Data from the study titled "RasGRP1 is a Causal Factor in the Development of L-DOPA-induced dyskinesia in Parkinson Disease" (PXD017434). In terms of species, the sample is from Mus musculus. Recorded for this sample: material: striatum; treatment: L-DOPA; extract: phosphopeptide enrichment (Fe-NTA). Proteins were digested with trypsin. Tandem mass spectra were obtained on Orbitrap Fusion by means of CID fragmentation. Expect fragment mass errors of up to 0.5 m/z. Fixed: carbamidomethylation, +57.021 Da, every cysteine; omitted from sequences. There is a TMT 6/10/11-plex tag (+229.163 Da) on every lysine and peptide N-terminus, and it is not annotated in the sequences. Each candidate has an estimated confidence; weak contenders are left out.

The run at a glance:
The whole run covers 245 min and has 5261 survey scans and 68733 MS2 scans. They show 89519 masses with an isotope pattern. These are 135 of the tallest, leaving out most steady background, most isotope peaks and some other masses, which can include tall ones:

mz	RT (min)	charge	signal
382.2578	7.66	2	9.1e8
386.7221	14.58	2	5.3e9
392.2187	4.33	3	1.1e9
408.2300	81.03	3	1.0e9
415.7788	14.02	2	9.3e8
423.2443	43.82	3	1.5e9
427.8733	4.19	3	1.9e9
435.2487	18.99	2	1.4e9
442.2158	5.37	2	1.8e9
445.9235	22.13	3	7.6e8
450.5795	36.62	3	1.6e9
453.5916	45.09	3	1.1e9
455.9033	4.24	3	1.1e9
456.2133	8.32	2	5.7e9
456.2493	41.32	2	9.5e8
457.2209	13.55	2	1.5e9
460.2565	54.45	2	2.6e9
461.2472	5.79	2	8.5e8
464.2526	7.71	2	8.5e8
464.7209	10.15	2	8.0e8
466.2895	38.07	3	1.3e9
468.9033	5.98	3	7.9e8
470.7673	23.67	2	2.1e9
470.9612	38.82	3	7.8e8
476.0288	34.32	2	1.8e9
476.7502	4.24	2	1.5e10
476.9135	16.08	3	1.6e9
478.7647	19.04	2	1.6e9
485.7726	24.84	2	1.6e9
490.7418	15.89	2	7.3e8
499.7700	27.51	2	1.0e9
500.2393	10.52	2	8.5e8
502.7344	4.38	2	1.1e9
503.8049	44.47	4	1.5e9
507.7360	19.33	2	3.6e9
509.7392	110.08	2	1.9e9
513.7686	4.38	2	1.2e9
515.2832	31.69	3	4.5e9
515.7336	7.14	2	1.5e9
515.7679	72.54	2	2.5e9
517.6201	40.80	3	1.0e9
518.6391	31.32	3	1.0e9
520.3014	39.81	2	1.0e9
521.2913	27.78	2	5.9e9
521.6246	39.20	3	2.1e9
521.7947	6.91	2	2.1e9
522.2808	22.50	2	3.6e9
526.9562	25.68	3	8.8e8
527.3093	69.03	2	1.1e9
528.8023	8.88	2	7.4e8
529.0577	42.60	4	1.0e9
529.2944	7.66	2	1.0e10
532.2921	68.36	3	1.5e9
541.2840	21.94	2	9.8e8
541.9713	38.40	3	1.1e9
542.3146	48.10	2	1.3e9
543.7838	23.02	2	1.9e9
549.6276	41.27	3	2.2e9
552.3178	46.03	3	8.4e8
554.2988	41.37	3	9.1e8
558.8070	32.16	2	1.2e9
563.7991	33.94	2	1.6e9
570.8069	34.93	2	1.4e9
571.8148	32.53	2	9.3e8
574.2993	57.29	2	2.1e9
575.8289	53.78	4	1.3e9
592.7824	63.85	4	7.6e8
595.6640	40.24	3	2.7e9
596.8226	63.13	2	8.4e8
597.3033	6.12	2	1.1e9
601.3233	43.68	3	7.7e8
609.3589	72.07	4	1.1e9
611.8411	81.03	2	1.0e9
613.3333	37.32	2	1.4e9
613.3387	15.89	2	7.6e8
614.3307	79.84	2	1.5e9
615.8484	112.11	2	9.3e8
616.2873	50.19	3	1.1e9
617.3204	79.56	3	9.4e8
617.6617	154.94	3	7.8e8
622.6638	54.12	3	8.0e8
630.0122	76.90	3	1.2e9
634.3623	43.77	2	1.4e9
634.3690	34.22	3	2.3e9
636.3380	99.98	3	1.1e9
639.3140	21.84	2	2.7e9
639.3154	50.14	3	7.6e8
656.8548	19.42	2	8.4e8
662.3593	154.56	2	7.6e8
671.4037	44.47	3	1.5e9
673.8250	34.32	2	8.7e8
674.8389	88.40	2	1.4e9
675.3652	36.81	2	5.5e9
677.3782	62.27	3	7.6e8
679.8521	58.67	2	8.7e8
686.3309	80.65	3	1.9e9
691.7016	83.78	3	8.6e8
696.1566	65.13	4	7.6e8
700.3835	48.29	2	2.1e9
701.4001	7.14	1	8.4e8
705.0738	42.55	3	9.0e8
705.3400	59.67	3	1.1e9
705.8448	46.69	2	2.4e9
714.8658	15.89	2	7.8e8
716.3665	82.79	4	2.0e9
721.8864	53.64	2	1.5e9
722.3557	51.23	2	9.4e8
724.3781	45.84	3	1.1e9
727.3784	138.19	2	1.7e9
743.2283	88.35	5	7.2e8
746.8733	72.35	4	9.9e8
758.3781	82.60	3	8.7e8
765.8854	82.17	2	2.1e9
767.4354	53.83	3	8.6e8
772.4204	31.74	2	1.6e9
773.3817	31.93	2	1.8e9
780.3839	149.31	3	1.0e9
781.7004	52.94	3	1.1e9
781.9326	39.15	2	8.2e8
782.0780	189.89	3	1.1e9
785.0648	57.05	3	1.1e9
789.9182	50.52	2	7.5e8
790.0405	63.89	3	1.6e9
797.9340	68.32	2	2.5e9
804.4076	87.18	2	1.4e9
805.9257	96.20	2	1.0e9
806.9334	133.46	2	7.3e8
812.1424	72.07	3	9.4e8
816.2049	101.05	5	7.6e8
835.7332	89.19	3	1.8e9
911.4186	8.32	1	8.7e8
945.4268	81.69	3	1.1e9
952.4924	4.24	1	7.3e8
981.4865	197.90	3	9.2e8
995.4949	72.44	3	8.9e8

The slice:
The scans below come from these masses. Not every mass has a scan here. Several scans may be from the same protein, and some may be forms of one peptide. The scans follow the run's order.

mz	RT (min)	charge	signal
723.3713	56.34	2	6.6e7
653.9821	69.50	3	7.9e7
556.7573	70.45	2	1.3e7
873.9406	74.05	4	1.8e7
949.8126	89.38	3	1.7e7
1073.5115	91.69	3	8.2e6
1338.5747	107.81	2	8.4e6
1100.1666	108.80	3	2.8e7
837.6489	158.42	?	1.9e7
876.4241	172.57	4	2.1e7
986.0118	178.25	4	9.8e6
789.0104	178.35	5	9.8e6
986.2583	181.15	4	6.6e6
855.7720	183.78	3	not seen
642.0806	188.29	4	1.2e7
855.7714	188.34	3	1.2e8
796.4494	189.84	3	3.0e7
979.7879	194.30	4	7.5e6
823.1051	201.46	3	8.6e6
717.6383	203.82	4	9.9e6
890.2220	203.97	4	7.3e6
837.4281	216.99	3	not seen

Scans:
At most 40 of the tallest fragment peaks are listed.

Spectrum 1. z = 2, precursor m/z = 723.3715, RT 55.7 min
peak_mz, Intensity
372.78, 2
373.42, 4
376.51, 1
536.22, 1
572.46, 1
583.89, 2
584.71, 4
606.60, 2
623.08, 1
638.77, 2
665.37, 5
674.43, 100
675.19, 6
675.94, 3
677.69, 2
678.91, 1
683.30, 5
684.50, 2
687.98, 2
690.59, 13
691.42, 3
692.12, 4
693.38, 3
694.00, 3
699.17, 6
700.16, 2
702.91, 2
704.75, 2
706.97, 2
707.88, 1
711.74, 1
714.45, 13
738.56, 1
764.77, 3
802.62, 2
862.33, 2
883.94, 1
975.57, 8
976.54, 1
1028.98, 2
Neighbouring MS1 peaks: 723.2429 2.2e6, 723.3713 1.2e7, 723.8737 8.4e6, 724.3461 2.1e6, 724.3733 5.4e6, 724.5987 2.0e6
Matched peaks:
y3	373.42
p-H3PO4²⁺	674.43
y6-H2O	690.59
p-H2O²⁺	714.45
y8	862.33
b9-H3PO4	975.57
b9-H3PO4 iso1	976.54
Putative peptide: ASPVPGPGT[Phospho]PTR
Match probability: 80%
Source protein: TBC1 domain family member 10B (Tbc1d10b, Q8BHL3), if the peptide is right

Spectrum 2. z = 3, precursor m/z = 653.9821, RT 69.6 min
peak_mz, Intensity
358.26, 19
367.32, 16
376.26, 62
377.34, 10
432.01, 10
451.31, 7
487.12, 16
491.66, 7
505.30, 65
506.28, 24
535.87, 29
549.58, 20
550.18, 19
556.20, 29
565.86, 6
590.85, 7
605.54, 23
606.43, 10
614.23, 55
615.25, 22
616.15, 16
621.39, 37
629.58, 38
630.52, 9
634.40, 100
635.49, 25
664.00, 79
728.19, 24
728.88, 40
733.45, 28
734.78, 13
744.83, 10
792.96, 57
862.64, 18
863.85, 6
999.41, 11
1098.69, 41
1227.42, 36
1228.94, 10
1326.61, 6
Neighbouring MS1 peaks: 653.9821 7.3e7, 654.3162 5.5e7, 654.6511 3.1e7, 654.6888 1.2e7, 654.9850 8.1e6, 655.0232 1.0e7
Matched peaks:
b1	358.26
y4²⁺	367.32
y1	376.26
y1 iso1	377.34
y5²⁺	432.01
b7-H3PO4²⁺	451.31
y2	505.30
y2 iso1	506.28
b8²⁺	549.58
b9-H2O²⁺	605.54
b9²⁺	614.23
p-H3PO4³⁺	621.39
y3	634.40
y3 iso1	635.49
b10²⁺	664.00
b11²⁺	728.19
y4	733.45
b12²⁺	792.96
y5	862.64
b7	999.41
b9	1227.42
b10	1326.61
Putative peptide: QSNAS[Phospho]SDVEVEEK
Match probability: 55%
Alternative assignments: QSNASS[Phospho]DVEVEEK (30%); QS[Phospho]NASSDVEVEEK (10%)
These differ only in where the modification sits.
Source protein: PC4 and SFRS1-interacting protein (Psip1, Q99JF8)

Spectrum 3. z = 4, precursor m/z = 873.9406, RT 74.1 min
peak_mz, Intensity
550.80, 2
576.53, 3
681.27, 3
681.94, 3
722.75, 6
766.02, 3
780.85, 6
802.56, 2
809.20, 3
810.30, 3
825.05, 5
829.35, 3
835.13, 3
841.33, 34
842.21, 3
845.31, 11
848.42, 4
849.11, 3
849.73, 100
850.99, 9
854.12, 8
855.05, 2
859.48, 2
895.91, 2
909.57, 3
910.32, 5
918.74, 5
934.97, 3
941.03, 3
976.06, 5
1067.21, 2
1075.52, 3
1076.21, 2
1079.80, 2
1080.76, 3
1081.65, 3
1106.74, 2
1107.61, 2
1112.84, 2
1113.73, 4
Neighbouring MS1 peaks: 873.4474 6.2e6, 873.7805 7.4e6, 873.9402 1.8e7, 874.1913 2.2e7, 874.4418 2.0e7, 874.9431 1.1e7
Matched peaks:
y3	576.53
y11-H2O²⁺	845.31
p-H3PO4⁴⁺	849.73
y13²⁺	976.06
Putative peptide: ETNVSKEDT[Phospho]DQEEKASNEDVTK
Match probability: 30%
Alternative assignments: ETNVS[Phospho]KEDTDQEEKASNEDVTK (30%); ET[Phospho]NVSKEDTDQEEKASNEDVTK (15%); ETNVSKEDTDQEEKAS[Phospho]NEDVTK (10%)
These differ only in where the modification sits.
Source protein: PC4 and SFRS1-interacting protein (Psip1, Q99JF8)

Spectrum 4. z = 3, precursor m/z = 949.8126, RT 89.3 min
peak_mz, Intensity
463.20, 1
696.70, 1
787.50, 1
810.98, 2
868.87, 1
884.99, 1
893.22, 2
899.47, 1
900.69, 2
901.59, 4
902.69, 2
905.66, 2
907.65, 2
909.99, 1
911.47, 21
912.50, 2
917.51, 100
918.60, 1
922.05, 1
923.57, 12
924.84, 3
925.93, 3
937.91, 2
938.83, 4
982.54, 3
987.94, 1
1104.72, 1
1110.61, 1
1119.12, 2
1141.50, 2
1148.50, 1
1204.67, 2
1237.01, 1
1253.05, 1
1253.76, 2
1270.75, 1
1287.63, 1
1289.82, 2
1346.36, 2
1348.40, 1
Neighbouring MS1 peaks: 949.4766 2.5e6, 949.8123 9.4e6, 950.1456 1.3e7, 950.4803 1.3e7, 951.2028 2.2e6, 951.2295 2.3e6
Matched peaks:
b7-H3PO4	901.59
b7-H3PO4 iso1	902.69
p-H3PO4³⁺	917.51
y12²⁺	924.84
Putative peptide: QSNASS[Phospho]DVEVEEKETNVSK
Match probability: 35%
Alternative assignments: QSNAS[Phospho]SDVEVEEKETNVSK (30%); QS[Phospho]NASSDVEVEEKETNVSK (25%)
These differ only in where the modification sits.
Source protein: PC4 and SFRS1-interacting protein (Psip1, Q99JF8)

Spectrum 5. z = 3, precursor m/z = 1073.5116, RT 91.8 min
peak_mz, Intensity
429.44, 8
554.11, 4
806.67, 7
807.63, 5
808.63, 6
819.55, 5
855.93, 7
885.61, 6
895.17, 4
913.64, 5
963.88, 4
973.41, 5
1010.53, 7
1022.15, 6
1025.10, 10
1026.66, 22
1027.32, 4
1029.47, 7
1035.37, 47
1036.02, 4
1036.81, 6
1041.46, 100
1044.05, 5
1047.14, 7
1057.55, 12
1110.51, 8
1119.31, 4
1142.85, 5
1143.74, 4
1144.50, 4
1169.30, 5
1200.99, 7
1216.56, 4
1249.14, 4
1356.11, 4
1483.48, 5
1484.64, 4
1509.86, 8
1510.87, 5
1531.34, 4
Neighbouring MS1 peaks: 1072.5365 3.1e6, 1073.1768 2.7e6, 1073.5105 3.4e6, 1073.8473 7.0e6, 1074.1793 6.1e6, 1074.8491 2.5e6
Matched peaks:
a2	429.44
b12-H3PO4²⁺	806.67
y5	819.55
b4	885.61
b14²⁺	963.88
b16-H3PO4²⁺	1036.81
y11	1509.86
y11 iso1	1510.87
Putative peptide: NLAKPGVTSTS[Phospho]DSEDEDDQEGEK
Match probability: 25%
Alternative assignments: NLAKPGVTS[Phospho]TSDSEDEDDQEGEK (25%); NLAKPGVT[Phospho]STSDSEDEDDQEGEK (15%); NLAKPGVTST[Phospho]SDSEDEDDQEGEK (15%)
These differ only in where the modification sits.
Source protein: PC4 and SFRS1-interacting protein (Psip1, Q99JF8), if the peptide is right

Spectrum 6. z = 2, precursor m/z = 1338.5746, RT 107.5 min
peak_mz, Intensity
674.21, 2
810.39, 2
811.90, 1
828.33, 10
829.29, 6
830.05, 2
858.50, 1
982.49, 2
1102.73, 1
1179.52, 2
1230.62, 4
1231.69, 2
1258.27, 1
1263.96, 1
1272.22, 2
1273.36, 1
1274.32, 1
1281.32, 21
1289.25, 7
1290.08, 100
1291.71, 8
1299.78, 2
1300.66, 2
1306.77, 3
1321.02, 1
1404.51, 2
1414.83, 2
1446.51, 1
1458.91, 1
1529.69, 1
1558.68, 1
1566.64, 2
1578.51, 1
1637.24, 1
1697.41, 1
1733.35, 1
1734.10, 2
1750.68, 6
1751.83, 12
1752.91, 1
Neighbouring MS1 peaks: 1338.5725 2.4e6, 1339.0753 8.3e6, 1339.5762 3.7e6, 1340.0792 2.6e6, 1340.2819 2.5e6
Matched peaks:
y5	674.21
y7	828.33
y7 iso1	829.29
b10	1230.62
b10 iso1	1231.69
p-H3PO4²⁺	1290.08
b11-NH3	1300.66
b12	1404.51
b16-H3PO4	1750.68
Putative peptide: AEAENNSGVESSGYGS[Phospho]PGPTWDR
Match probability: 55%
Source protein: Isoform 2 of ATP-dependent RNA helicase A (Dhx9, O70133-2) (or a close relative), if the peptide is right

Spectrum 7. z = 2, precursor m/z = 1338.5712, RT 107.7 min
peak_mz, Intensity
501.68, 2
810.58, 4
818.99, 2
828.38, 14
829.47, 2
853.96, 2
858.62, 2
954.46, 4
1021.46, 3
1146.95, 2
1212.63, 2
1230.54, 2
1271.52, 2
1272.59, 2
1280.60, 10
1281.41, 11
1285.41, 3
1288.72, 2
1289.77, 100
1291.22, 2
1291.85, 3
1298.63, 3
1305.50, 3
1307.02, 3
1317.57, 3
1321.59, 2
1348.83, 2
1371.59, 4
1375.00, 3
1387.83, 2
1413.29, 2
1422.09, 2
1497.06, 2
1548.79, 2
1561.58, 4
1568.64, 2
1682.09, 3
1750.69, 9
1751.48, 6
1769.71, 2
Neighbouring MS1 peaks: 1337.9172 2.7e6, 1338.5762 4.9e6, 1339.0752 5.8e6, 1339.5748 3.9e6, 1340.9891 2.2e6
Matched peaks:
y7	828.38
y7 iso1	829.47
y9-H3PO4	954.46
b10-H2O	1212.63
b10	1230.54
p-H3PO4²⁺	1289.77
b11	1317.57
b16-H3PO4	1750.69
Putative peptide: AEAENNSGVESSGYGS[Phospho]PGPTWDR
Match probability: 90%
Source protein: Isoform 2 of ATP-dependent RNA helicase A (Dhx9, O70133-2) (or a close relative)

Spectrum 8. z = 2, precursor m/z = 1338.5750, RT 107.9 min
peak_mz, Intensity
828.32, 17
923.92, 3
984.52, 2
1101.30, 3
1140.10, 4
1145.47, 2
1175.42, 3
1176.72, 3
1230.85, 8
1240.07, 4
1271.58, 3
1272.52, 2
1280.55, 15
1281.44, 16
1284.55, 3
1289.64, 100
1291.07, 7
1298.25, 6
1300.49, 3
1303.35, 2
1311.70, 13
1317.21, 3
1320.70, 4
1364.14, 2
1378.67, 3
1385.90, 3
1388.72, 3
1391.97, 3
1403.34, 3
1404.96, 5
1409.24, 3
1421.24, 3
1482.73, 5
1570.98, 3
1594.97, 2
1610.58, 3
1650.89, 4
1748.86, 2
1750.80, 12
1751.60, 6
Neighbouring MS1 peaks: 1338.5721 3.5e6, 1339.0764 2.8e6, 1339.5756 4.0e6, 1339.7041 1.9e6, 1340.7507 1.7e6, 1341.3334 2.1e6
Matched peaks:
y7	828.32
b8-H2O	984.52
b10	1230.85
p-H3PO4²⁺	1289.64
b16-H3PO4	1750.80
Putative peptide: AEAENNSGVESSGYGS[Phospho]PGPTWDR
Match probability: 55%
Source protein: Isoform 2 of ATP-dependent RNA helicase A (Dhx9, O70133-2) (or a close relative), if the peptide is right

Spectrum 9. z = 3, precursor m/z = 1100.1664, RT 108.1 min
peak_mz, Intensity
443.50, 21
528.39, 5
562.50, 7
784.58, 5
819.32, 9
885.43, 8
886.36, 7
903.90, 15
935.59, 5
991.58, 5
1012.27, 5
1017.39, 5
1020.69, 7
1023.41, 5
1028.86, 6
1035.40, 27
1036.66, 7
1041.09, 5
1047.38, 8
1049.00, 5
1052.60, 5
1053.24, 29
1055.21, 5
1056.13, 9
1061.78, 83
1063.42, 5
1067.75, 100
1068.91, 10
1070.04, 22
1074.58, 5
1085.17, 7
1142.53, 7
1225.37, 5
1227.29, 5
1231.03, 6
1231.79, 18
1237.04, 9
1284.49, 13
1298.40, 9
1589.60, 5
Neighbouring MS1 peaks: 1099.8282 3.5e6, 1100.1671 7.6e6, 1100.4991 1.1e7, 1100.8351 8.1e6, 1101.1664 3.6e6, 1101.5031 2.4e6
Matched peaks:
b4²⁺	443.50
b3	528.39
y3	562.50
y5	819.32
b4	885.43
b15-H3PO4²⁺	1012.27
p-H3PO4³⁺	1067.75
b18-H2O²⁺	1231.79
y11	1589.60
Putative peptide: NLAKPGVTS[Phospho]TSDS[Phospho]EDEDDQEGEK
Match probability: 15%
Alternative assignments: NLAKPGVTSTS[Phospho]DS[Phospho]EDEDDQEGEK (15%); NLAKPGVTS[Phospho]TS[Phospho]DSEDEDDQEGEK (10%); NLAKPGVT[Phospho]STSDS[Phospho]EDEDDQEGEK (10%)
These differ only in where the modification sits.
Source protein: PC4 and SFRS1-interacting protein (Psip1, Q99JF8), if the peptide is right

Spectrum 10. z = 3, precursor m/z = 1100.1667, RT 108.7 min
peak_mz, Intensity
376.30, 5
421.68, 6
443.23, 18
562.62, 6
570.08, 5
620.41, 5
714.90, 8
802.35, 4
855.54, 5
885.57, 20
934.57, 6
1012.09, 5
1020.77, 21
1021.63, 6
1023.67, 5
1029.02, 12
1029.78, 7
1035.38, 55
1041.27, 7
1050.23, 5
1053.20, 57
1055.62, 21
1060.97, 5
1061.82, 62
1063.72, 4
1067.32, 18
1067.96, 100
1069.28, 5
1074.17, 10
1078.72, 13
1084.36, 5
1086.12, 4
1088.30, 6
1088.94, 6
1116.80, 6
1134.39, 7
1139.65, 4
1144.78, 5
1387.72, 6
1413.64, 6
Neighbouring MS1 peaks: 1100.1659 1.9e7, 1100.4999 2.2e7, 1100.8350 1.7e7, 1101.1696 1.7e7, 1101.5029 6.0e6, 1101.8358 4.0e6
Matched peaks:
y1	376.30
b4²⁺	443.23
b7²⁺	570.08
b8²⁺	620.41
b12²⁺	855.54
b4	885.57
y6	934.57
b15-H3PO4²⁺	1012.09
b15²⁺	1060.97
p-H3PO4³⁺	1067.96
b17-H3PO4²⁺	1134.39
Putative peptide: NLAKPGVTSTS[Phospho]DS[Phospho]EDEDDQEGEK
Match probability: 20%
Alternative assignments: NLAKPGVTS[Phospho]TSDS[Phospho]EDEDDQEGEK (20%); NLAKPGVTST[Phospho]SDS[Phospho]EDEDDQEGEK (15%); NLAKPGVTS[Phospho]TS[Phospho]DSEDEDDQEGEK (10%)
These differ only in where the modification sits.
Source protein: PC4 and SFRS1-interacting protein (Psip1, Q99JF8), if the peptide is right

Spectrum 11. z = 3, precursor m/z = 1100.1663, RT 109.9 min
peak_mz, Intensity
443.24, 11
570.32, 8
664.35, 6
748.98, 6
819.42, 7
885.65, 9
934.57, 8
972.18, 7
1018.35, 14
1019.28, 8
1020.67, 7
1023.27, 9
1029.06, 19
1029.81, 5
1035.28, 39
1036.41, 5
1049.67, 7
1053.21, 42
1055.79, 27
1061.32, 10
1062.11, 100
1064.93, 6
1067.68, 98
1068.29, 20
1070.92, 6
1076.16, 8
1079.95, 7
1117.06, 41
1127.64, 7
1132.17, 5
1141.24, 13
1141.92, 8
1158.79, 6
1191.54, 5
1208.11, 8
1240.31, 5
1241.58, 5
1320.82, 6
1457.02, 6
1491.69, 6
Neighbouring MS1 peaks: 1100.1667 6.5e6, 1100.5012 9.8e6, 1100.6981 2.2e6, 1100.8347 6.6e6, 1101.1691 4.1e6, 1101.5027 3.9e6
Matched peaks:
b4²⁺	443.24
b11-H3PO4²⁺	748.98
y5	819.42
b4	885.65
y6	934.57
y7	1049.67
b15²⁺	1061.32
p-H3PO4³⁺	1067.68
b18-H3PO4²⁺	1191.54
y11-H3PO4	1491.69
Putative peptide: NLAKPGVTS[Phospho]TSDS[Phospho]EDEDDQEGEK
Match probability: 20%
Alternative assignments: NLAKPGVTSTS[Phospho]DS[Phospho]EDEDDQEGEK (20%); NLAKPGVT[Phospho]STSDS[Phospho]EDEDDQEGEK (10%); NLAKPGVTST[Phospho]SDS[Phospho]EDEDDQEGEK (10%)
These differ only in where the modification sits.
Source protein: PC4 and SFRS1-interacting protein (Psip1, Q99JF8), if the peptide is right

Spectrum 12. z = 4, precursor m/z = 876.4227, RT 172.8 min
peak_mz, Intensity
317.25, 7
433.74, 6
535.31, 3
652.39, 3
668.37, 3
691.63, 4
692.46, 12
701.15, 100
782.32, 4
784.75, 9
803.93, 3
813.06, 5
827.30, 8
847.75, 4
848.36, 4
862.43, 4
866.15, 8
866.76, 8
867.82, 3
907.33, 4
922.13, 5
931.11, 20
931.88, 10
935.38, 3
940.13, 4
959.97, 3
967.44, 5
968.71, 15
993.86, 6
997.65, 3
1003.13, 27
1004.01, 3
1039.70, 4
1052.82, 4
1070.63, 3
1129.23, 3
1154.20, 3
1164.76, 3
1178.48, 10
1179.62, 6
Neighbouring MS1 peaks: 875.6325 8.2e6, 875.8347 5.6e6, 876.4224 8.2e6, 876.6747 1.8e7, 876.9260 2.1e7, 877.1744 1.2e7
Matched peaks:
b1	317.25
y8²⁺	433.74
y13²⁺	652.39
y6	668.37
y14²⁺	701.15
y15²⁺	784.75
y8-H2O	848.36
y17²⁺	862.43
b18-H2O²⁺	931.11
b7	935.38
b18²⁺	940.13
y9	967.44
b19²⁺	968.71
b20-H3PO4²⁺	1003.13
b10	1178.48
b10 iso1	1179.62
Putative peptide: SPGAFDMSGVGGSLAESVGS[Phospho]PPPAATPTPTPPTR
Match probability: 80%
Source protein: Epsin-1 (Epn1, Q80VP1), if the peptide is right

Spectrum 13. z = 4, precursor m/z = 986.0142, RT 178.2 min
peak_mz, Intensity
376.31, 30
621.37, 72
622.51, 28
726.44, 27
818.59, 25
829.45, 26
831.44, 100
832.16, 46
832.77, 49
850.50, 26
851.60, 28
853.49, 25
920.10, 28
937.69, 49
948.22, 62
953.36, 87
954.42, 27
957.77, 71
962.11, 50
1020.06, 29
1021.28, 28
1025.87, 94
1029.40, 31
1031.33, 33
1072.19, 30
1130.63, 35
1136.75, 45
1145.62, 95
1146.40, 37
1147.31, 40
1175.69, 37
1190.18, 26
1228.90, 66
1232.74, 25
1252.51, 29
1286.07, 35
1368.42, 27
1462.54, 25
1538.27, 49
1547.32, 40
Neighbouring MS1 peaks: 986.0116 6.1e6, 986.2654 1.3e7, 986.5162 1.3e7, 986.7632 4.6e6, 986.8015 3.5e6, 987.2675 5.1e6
Matched peaks:
y1	376.31
y4	621.37
y4 iso1	622.51
y13²⁺	818.59
y6	831.44
b7-H2O	850.50
b11-NH3	1175.69
y10-H2O	1252.51
b24²⁺	1286.07
Putative peptide: RASAGPVPGAVVIAEGLHPSLPS[Phospho]PTGNST[Phospho]PLGTSK
Match probability: 15%
Alternative assignments: RASAGPVPGAVVIAEGLHPSLPSPTGNS[Phospho]T[Phospho]PLGTSK (10%); RASAGPVPGAVVIAEGLHPSLPS[Phospho]PTGNS[Phospho]TPLGTSK (5%); RASAGPVPGAVVIAEGLHPS[Phospho]LPS[Phospho]PTGNSTPLGTSK (5%)
These differ only in where the modification sits.
Source protein: TBC1 domain family member 10B (Tbc1d10b, Q8BHL3), if the peptide is right

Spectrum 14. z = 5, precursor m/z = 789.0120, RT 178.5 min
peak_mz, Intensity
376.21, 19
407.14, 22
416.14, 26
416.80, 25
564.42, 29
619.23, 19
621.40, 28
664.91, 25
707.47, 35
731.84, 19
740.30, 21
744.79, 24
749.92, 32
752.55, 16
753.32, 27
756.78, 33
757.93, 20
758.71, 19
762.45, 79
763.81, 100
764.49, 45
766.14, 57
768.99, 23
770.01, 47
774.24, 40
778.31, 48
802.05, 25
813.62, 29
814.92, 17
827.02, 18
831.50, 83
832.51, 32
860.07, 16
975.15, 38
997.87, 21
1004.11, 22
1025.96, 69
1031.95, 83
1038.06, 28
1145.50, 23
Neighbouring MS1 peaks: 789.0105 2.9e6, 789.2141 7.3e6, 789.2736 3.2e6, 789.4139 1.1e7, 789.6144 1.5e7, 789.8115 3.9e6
Matched peaks:
y1	376.21
y3	564.42
y4	621.40
b6-NH3	752.55
y6	831.50
y6 iso1	832.51
Putative peptide: RASAGPVPGAVVIAEGLHPSLPS[Phospho]PTGNST[Phospho]PLGTSK
Match probability: 15%
Alternative assignments: RASAGPVPGAVVIAEGLHPS[Phospho]LPSPTGNST[Phospho]PLGTSK (10%); RASAGPVPGAVVIAEGLHPSLPS[Phospho]PTGNS[Phospho]TPLGTSK (5%); RAS[Phospho]AGPVPGAVVIAEGLHPSLPSPTGNST[Phospho]PLGTSK (5%)
These differ only in where the modification sits.
Source protein: TBC1 domain family member 10B (Tbc1d10b, Q8BHL3), if the peptide is right

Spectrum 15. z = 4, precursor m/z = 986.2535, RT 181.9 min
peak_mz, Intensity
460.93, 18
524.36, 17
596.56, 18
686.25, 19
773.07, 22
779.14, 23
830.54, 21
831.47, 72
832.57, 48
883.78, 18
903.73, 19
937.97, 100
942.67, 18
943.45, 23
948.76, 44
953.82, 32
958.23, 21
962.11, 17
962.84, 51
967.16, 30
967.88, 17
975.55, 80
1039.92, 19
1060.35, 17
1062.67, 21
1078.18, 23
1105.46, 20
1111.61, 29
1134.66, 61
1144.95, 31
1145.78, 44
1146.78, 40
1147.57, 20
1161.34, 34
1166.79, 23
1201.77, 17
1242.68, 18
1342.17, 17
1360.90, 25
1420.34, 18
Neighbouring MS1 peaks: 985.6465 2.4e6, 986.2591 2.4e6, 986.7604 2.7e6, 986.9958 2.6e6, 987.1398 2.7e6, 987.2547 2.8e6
Matched peaks: none made
Putative peptide: none found

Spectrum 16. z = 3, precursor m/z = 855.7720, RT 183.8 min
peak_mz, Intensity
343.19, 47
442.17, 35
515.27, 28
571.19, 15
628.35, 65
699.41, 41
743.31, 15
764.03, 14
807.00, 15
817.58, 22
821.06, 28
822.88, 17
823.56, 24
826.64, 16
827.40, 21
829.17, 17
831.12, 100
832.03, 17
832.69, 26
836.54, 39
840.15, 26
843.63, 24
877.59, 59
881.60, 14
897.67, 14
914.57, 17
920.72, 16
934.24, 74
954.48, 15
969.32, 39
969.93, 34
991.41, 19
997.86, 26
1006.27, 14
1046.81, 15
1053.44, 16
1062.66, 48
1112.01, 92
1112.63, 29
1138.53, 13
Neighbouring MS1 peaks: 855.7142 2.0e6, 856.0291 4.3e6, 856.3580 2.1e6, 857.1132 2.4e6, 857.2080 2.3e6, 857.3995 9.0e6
Matched peaks:
y3	343.19
y4	442.17
b3	515.27
y5	571.19
y6	628.35
y7	699.41
b14²⁺	821.06
b15²⁺	877.59
b17-H3PO4²⁺	920.72
b16²⁺	934.24
b17²⁺	969.32
b18²⁺	997.86
b19²⁺	1062.66
b20²⁺	1112.01
Putative peptide: TALPTSGSST[Phospho]GELELLAGEVPAR
Match probability: 45%
Alternative assignments: TALPTS[Phospho]GSSTGELELLAGEVPAR (15%); TALPTSGSS[Phospho]TGELELLAGEVPAR (10%); TALPTSGS[Phospho]STGELELLAGEVPAR (10%)
These differ only in where the modification sits.
Source protein: Epsin-1 (Epn1, Q80VP1), if the peptide is right

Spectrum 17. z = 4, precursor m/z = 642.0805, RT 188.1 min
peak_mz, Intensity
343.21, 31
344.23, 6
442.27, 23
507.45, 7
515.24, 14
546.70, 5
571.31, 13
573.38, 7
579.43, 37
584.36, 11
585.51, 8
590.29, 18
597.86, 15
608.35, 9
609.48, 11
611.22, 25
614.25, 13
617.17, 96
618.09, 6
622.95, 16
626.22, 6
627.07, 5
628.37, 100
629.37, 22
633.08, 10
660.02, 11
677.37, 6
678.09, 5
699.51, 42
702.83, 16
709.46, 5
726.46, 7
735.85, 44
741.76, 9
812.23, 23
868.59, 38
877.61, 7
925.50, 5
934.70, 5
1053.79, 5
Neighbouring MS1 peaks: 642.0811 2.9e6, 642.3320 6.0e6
Matched peaks:
y3	343.21
y4	442.27
b3	515.24
y5	571.31
y11²⁺ or a4	584.36
y6-NH3	611.22
p-H3PO4⁴⁺	617.17
b11-H2O²⁺	626.22
y6	628.37
y6 iso1	629.37
y13²⁺	677.37
y7	699.51
b15-H2O²⁺	868.59
b15²⁺	877.61
y9	925.50
Putative peptide: TALPTS[Phospho]GSSTGELELLAGEVPAR
Match probability: 30%
Alternative assignments: TALPTSGS[Phospho]STGELELLAGEVPAR (25%); TALPTSGSS[Phospho]TGELELLAGEVPAR (20%); TALPT[Phospho]SGSSTGELELLAGEVPAR (15%)
These differ only in where the modification sits.
Source protein: Epsin-1 (Epn1, Q80VP1)

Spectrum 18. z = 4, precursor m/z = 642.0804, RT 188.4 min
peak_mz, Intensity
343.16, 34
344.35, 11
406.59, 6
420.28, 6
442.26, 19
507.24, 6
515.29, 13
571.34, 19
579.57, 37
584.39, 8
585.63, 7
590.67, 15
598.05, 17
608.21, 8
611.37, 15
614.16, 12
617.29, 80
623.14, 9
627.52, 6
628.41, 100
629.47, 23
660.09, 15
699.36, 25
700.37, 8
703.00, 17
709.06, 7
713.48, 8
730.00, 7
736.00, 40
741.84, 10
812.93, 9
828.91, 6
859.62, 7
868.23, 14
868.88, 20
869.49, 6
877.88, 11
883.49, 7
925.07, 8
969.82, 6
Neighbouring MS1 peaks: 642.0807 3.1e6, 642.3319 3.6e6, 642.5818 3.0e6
Matched peaks:
y3	343.16
y4	442.26
b9-H3PO4²⁺	507.24
b3	515.29
y5	571.34
y11²⁺ or a4	584.39
y6-NH3	611.37
p-H3PO4⁴⁺	617.29
y6	628.41
y6 iso1	629.47
y7	699.36
y7 iso1	700.37
b5	713.48
b15-H3PO4²⁺	828.91
y18-H3PO4²⁺ or b15²⁺	877.88
b16-H2O²⁺	925.07
Putative peptide: TALPTS[Phospho]GSSTGELELLAGEVPAR
Match probability: 50%
Alternative assignments: TALPTSGS[Phospho]STGELELLAGEVPAR (15%); TALPTSGSS[Phospho]TGELELLAGEVPAR (15%); TALPT[Phospho]SGSSTGELELLAGEVPAR (10%)
These differ only in where the modification sits.
Source protein: Epsin-1 (Epn1, Q80VP1)

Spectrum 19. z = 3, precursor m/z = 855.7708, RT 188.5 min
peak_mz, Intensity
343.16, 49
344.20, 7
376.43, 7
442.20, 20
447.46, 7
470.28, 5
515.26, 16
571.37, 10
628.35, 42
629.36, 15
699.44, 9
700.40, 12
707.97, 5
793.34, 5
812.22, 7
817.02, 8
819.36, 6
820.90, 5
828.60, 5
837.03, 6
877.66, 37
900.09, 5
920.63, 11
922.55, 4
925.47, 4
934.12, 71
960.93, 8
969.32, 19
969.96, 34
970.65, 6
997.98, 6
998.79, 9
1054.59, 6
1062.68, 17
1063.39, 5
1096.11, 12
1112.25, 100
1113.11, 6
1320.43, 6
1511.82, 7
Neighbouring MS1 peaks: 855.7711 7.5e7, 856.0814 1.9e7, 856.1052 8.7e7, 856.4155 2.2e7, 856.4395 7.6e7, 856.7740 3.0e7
Matched peaks:
y3	343.16
y4	442.20
b3	515.26
y5	571.37
y6	628.35
y6 iso1	629.36
y7	699.44
b14²⁺	820.90
b15-H3PO4²⁺	828.60
b15²⁺	877.66
b17-H3PO4²⁺	920.63
y9	925.47
b16²⁺	934.12
b17²⁺	969.96
b18²⁺	997.98
y10	1054.59
b19²⁺	1062.68
b20-H3PO4²⁺	1063.39
b20²⁺	1112.25
b13	1511.82
Putative peptide: TALPTS[Phospho]GSSTGELELLAGEVPAR
Match probability: 20%
Alternative assignments: TALPT[Phospho]SGSSTGELELLAGEVPAR (20%); TALPTSGSS[Phospho]TGELELLAGEVPAR (20%); TALPTSGS[Phospho]STGELELLAGEVPAR (20%)
These differ only in where the modification sits.
Source protein: Epsin-1 (Epn1, Q80VP1), if the peptide is right

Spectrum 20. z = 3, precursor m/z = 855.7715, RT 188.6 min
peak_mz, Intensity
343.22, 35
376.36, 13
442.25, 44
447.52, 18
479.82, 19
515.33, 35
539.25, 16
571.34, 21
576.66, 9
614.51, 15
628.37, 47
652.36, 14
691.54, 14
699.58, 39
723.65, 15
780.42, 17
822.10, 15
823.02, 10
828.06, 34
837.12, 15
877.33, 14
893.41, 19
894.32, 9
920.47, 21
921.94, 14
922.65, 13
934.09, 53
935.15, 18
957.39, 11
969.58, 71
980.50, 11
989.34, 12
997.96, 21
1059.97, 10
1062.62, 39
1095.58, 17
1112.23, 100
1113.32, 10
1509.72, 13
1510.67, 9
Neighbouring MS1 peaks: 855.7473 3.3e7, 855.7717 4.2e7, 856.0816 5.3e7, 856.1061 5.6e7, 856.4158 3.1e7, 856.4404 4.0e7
Matched peaks:
y3	343.22
y4	442.25
b3	515.33
y5	571.34
y6	628.37
y7 or b12²⁺	699.58
b15²⁺	877.33
b17-H3PO4²⁺ or b7-NH3	920.47
b16²⁺	934.09
b17²⁺	969.58
b18²⁺	997.96
b19²⁺	1062.62
b20²⁺	1112.23
Putative peptide: TALPTS[Phospho]GSSTGELELLAGEVPAR
Match probability: 20%
Alternative assignments: TALPTSGSS[Phospho]TGELELLAGEVPAR (20%); TALPTSGS[Phospho]STGELELLAGEVPAR (20%); TALPT[Phospho]SGSSTGELELLAGEVPAR (15%)
These differ only in where the modification sits.
Source protein: Epsin-1 (Epn1, Q80VP1), if the peptide is right

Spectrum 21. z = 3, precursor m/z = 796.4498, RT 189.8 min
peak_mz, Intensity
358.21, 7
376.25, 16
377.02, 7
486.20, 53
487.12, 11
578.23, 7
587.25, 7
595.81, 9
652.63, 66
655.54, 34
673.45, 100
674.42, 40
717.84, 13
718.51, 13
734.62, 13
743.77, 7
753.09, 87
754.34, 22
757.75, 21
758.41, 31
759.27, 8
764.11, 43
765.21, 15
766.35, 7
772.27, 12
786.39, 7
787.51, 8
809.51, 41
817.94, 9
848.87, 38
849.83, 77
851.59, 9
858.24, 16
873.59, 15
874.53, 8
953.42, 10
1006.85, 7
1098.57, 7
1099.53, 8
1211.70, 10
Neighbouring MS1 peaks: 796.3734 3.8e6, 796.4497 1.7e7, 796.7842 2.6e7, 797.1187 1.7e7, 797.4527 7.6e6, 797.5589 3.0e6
Matched peaks:
y1	376.25
b2	486.20
b2 iso1	487.12
b10-H3PO4²⁺	595.81
b11-H3PO4²⁺	652.63
y4	673.45
y4 iso1	674.42
b12²⁺	757.75
p-H3PO4³⁺	764.11
y5	786.39
b14-H2O²⁺	848.87
b14²⁺	858.24
y6	873.59
y6 iso1	874.53
y8	1099.53
Putative peptide: QQPPLGPSSS[Phospho]LLSLPSLK
Match probability: 35%
Alternative assignments: QQPPLGPSS[Phospho]SLLSLPSLK (30%); QQPPLGPS[Phospho]SSLLSLPSLK (25%)
These differ only in where the modification sits.
Source protein: TBC1 domain family member 10B (Tbc1d10b, Q8BHL3)

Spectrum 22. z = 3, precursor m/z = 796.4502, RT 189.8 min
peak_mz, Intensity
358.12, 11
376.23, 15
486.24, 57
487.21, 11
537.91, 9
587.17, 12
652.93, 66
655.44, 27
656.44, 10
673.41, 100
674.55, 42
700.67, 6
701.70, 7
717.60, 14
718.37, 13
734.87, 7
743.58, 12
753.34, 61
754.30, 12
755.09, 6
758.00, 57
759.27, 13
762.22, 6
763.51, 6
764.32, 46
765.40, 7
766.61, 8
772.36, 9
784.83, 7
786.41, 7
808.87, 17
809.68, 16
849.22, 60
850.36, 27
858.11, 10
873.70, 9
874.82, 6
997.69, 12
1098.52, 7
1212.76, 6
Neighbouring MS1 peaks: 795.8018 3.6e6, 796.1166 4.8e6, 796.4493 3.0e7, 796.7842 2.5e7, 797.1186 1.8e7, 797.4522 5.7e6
Matched peaks:
b1	358.12
y1	376.23
b2	486.24
b2 iso1	487.21
y4-H2O	655.44
y4-H2O iso1	656.44
y4	673.41
y4 iso1	674.55
b12²⁺	758.00
y5	786.41
b14-H3PO4²⁺	808.87
b14-H2O²⁺	849.22
b14²⁺	858.11
y6	873.70
y6 iso1	874.82
b17-H2O²⁺	997.69
Putative peptide: QQPPLGPSSS[Phospho]LLSLPSLK
Match probability: 35%
Alternative assignments: QQPPLGPSS[Phospho]SLLSLPSLK (20%); QQPPLGPS[Phospho]SSLLSLPSLK (15%); QQPPLGPSSSLLS[Phospho]LPSLK (15%)
These differ only in where the modification sits.
Source protein: TBC1 domain family member 10B (Tbc1d10b, Q8BHL3)

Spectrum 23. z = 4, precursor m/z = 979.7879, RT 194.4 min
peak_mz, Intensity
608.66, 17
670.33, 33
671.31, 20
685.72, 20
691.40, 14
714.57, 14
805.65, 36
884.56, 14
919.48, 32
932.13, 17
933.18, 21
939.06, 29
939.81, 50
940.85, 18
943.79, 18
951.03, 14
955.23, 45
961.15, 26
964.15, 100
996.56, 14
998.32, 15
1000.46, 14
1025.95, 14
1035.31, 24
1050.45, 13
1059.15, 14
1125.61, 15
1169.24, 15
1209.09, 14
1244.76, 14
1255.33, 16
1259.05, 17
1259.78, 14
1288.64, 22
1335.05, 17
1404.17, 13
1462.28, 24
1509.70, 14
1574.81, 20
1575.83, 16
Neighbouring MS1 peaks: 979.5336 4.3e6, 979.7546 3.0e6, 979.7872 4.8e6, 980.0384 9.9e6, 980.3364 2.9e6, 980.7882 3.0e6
Matched peaks: none made
Putative peptide: unassigned

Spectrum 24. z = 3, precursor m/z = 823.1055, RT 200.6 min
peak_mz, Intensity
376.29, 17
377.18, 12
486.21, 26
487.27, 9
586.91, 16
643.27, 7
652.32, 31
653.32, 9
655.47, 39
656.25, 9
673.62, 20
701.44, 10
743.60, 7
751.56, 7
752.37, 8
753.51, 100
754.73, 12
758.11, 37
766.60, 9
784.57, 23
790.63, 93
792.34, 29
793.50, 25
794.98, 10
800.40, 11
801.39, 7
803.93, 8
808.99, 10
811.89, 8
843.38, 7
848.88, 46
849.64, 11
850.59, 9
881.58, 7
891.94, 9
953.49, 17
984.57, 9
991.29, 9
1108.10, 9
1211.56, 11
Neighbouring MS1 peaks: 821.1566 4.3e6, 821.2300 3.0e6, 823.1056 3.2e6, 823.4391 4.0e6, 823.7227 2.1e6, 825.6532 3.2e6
Matched peaks:
y1	376.29
b2	486.21
b2 iso1	487.27
b11-H3PO4²⁺	652.32
y4-H3PO4	655.47
b11²⁺	701.44
y4	753.51
b12²⁺	758.11
p-H3PO4³⁺	790.63
b13-H2O²⁺	792.34
y12-H2O²⁺	800.40
b14-H3PO4²⁺	808.99
b14-H2O²⁺	848.88
y6	953.49
Putative peptide: QQPPLGPSSS[Phospho]LLSLPS[Phospho]LK
Match probability: 30%
Alternative assignments: QQPPLGPSS[Phospho]SLLSLPS[Phospho]LK (30%); QQPPLGPS[Phospho]SSLLSLPS[Phospho]LK (30%)
These differ only in where the modification sits.
Source protein: TBC1 domain family member 10B (Tbc1d10b, Q8BHL3)

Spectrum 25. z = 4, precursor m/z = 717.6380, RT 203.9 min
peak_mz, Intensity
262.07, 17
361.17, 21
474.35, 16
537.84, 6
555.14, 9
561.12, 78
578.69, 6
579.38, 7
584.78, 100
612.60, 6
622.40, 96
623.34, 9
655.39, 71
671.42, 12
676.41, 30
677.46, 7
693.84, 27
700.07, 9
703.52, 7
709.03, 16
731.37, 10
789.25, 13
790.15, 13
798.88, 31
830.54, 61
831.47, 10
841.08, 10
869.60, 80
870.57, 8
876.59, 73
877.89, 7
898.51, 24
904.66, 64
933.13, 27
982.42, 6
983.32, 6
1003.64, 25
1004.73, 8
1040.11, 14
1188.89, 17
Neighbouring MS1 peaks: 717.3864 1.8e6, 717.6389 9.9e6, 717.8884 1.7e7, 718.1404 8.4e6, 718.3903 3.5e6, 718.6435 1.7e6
Matched peaks:
y2	262.07
y3	361.17
y4	474.35
y5	561.12
b7-H3PO4²⁺	622.40
b7²⁺	671.42
y6	676.41
y6 iso1	677.46
b8²⁺	700.07
y7	789.25
b11²⁺	841.08
b12²⁺	876.59
y8	904.66
b13²⁺	933.13
b14²⁺	982.42
y9	1003.64
y9 iso1	1004.73
b15²⁺	1040.11
b18-H2O²⁺	1188.89
Putative peptide: KT[Phospho]PESFLGPNAALVDLDSLVSR
Match probability: 50%
Alternative assignments: KTPES[Phospho]FLGPNAALVDLDSLVSR (50%)
These differ only in where the modification sits.
Source protein: Epsin-1 (Epn1, Q80VP1)

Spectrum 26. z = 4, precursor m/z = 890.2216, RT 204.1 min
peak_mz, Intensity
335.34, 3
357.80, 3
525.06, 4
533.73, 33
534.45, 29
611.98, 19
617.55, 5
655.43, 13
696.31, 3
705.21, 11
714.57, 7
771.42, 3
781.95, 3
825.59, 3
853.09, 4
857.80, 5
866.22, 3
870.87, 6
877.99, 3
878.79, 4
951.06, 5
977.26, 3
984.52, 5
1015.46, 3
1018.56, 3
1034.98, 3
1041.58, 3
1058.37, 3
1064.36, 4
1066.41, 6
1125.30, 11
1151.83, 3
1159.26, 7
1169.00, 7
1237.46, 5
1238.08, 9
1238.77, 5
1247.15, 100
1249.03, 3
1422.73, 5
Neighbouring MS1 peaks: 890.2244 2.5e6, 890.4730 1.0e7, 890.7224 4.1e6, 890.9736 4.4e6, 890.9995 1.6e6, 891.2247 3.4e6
Matched peaks:
y5²⁺	357.80
y9²⁺	533.73
y10²⁺	611.98
y4	617.55
y11²⁺	655.43
y12²⁺	705.21
y5	714.57
b6	984.52
b7	1041.58
b19²⁺	1125.30
b21-H2O²⁺ or b21-NH3²⁺	1238.08
Putative peptide: T[Phospho]PESFLGPNAALVDLDSLVSRPGPTPPGSK
Match probability: 45%
Alternative assignments: TPES[Phospho]FLGPNAALVDLDSLVSRPGPTPPGSK (20%); TPESFLGPNAALVDLDS[Phospho]LVSRPGPTPPGSK (20%)
These differ only in where the modification sits.
Source protein: Epsin-1 (Epn1, Q80VP1)

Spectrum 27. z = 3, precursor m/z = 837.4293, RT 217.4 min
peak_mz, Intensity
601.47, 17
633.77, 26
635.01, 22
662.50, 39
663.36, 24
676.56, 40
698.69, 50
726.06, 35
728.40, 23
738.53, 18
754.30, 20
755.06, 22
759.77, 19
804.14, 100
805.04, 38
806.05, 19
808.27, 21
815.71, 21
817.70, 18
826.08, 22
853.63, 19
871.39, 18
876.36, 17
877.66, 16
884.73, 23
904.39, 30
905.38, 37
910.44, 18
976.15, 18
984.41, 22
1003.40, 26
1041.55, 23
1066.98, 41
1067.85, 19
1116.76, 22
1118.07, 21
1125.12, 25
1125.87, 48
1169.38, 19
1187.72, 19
Matched peaks:
b10²⁺	662.50
y6	676.56
b12²⁺	754.30
b13²⁺	804.14
b5	871.39
y8	904.39
b6	984.41
y9	1003.40
b7	1041.55
y10	1116.76
b19²⁺	1125.12
y11	1187.72
Putative peptide: T[Phospho]PESFLGPNAALVDLDSLVSR
Match probability: 60%
Alternative assignments: TPES[Phospho]FLGPNAALVDLDSLVSR (25%)
These differ only in where the modification sits.
Source protein: Epsin-1 (Epn1, Q80VP1)

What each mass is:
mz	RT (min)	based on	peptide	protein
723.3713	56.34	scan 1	ASPVPGPGT[Phospho]PTR (uncertain)	Tbc1d10b, if the peptide is right
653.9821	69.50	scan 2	QSNAS[Phospho]SDVEVEEK (site uncertain)	Psip1
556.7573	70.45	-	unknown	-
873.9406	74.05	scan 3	ETNVSKEDT[Phospho]DQEEKASNEDVTK (site uncertain)	Psip1
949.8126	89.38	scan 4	QSNASS[Phospho]DVEVEEKETNVSK (site uncertain)	Psip1
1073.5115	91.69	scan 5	NLAKPGVTSTS[Phospho]DSEDEDDQEGEK (only a guess)	Psip1, if the peptide is right
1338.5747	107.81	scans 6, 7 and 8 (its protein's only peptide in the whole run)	AEAENNSGVESSGYGS[Phospho]PGPTWDR	Dhx9 (or a close relative) (rests on one peptide)
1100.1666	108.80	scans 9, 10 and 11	NLAKPGVTSTS[Phospho]DS[Phospho]EDEDDQEGEK (only a guess)	Psip1, if the peptide is right
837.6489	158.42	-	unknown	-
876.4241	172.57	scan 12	SPGAFDMSGVGGSLAESVGS[Phospho]PPPAATPTPTPPTR (uncertain)	Epn1, if the peptide is right
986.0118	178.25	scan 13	RASAGPVPGAVVIAEGLHPSLPS[Phospho]PTGNST[Phospho]PLGTSK (only a guess)	Tbc1d10b, if the peptide is right
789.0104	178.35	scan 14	RASAGPVPGAVVIAEGLHPSLPS[Phospho]PTGNST[Phospho]PLGTSK (only a guess)	Tbc1d10b, if the peptide is right
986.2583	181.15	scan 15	unknown	-
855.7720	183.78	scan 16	TALPTSGSST[Phospho]GELELLAGEVPAR (only a guess)	Epn1, if the peptide is right
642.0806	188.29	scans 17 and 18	TALPTS[Phospho]GSSTGELELLAGEVPAR (site uncertain)	Epn1
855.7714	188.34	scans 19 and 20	TALPTS[Phospho]GSSTGELELLAGEVPAR (only a guess)	Epn1, if the peptide is right
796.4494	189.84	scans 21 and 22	QQPPLGPSSS[Phospho]LLSLPSLK (site uncertain)	Tbc1d10b
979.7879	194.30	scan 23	unknown	-
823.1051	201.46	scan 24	QQPPLGPSSS[Phospho]LLSLPS[Phospho]LK (site uncertain)	Tbc1d10b
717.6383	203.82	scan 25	KT[Phospho]PESFLGPNAALVDLDSLVSR (site uncertain)	Epn1
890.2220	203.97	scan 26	T[Phospho]PESFLGPNAALVDLDSLVSRPGPTPPGSK (site uncertain)	Epn1
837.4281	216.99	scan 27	T[Phospho]PESFLGPNAALVDLDSLVSR (site uncertain)	Epn1

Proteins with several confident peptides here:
- Scans 2, 3 and 4: 3 peptides of PC4 and SFRS1-interacting protein (Psip1, Q99JF8). These scans cover residues 101-135 of its 528 residues. Scans 5, 9, 10 and 11 may belong here too.
- Scans 17, 18, 25, 26 and 27: 4 peptides of Epsin-1 (Epn1, Q80VP1). These scans cover residues 411-433 and 468-498 of its 575 residues. Scans 12, 16, 19 and 20 may belong here too.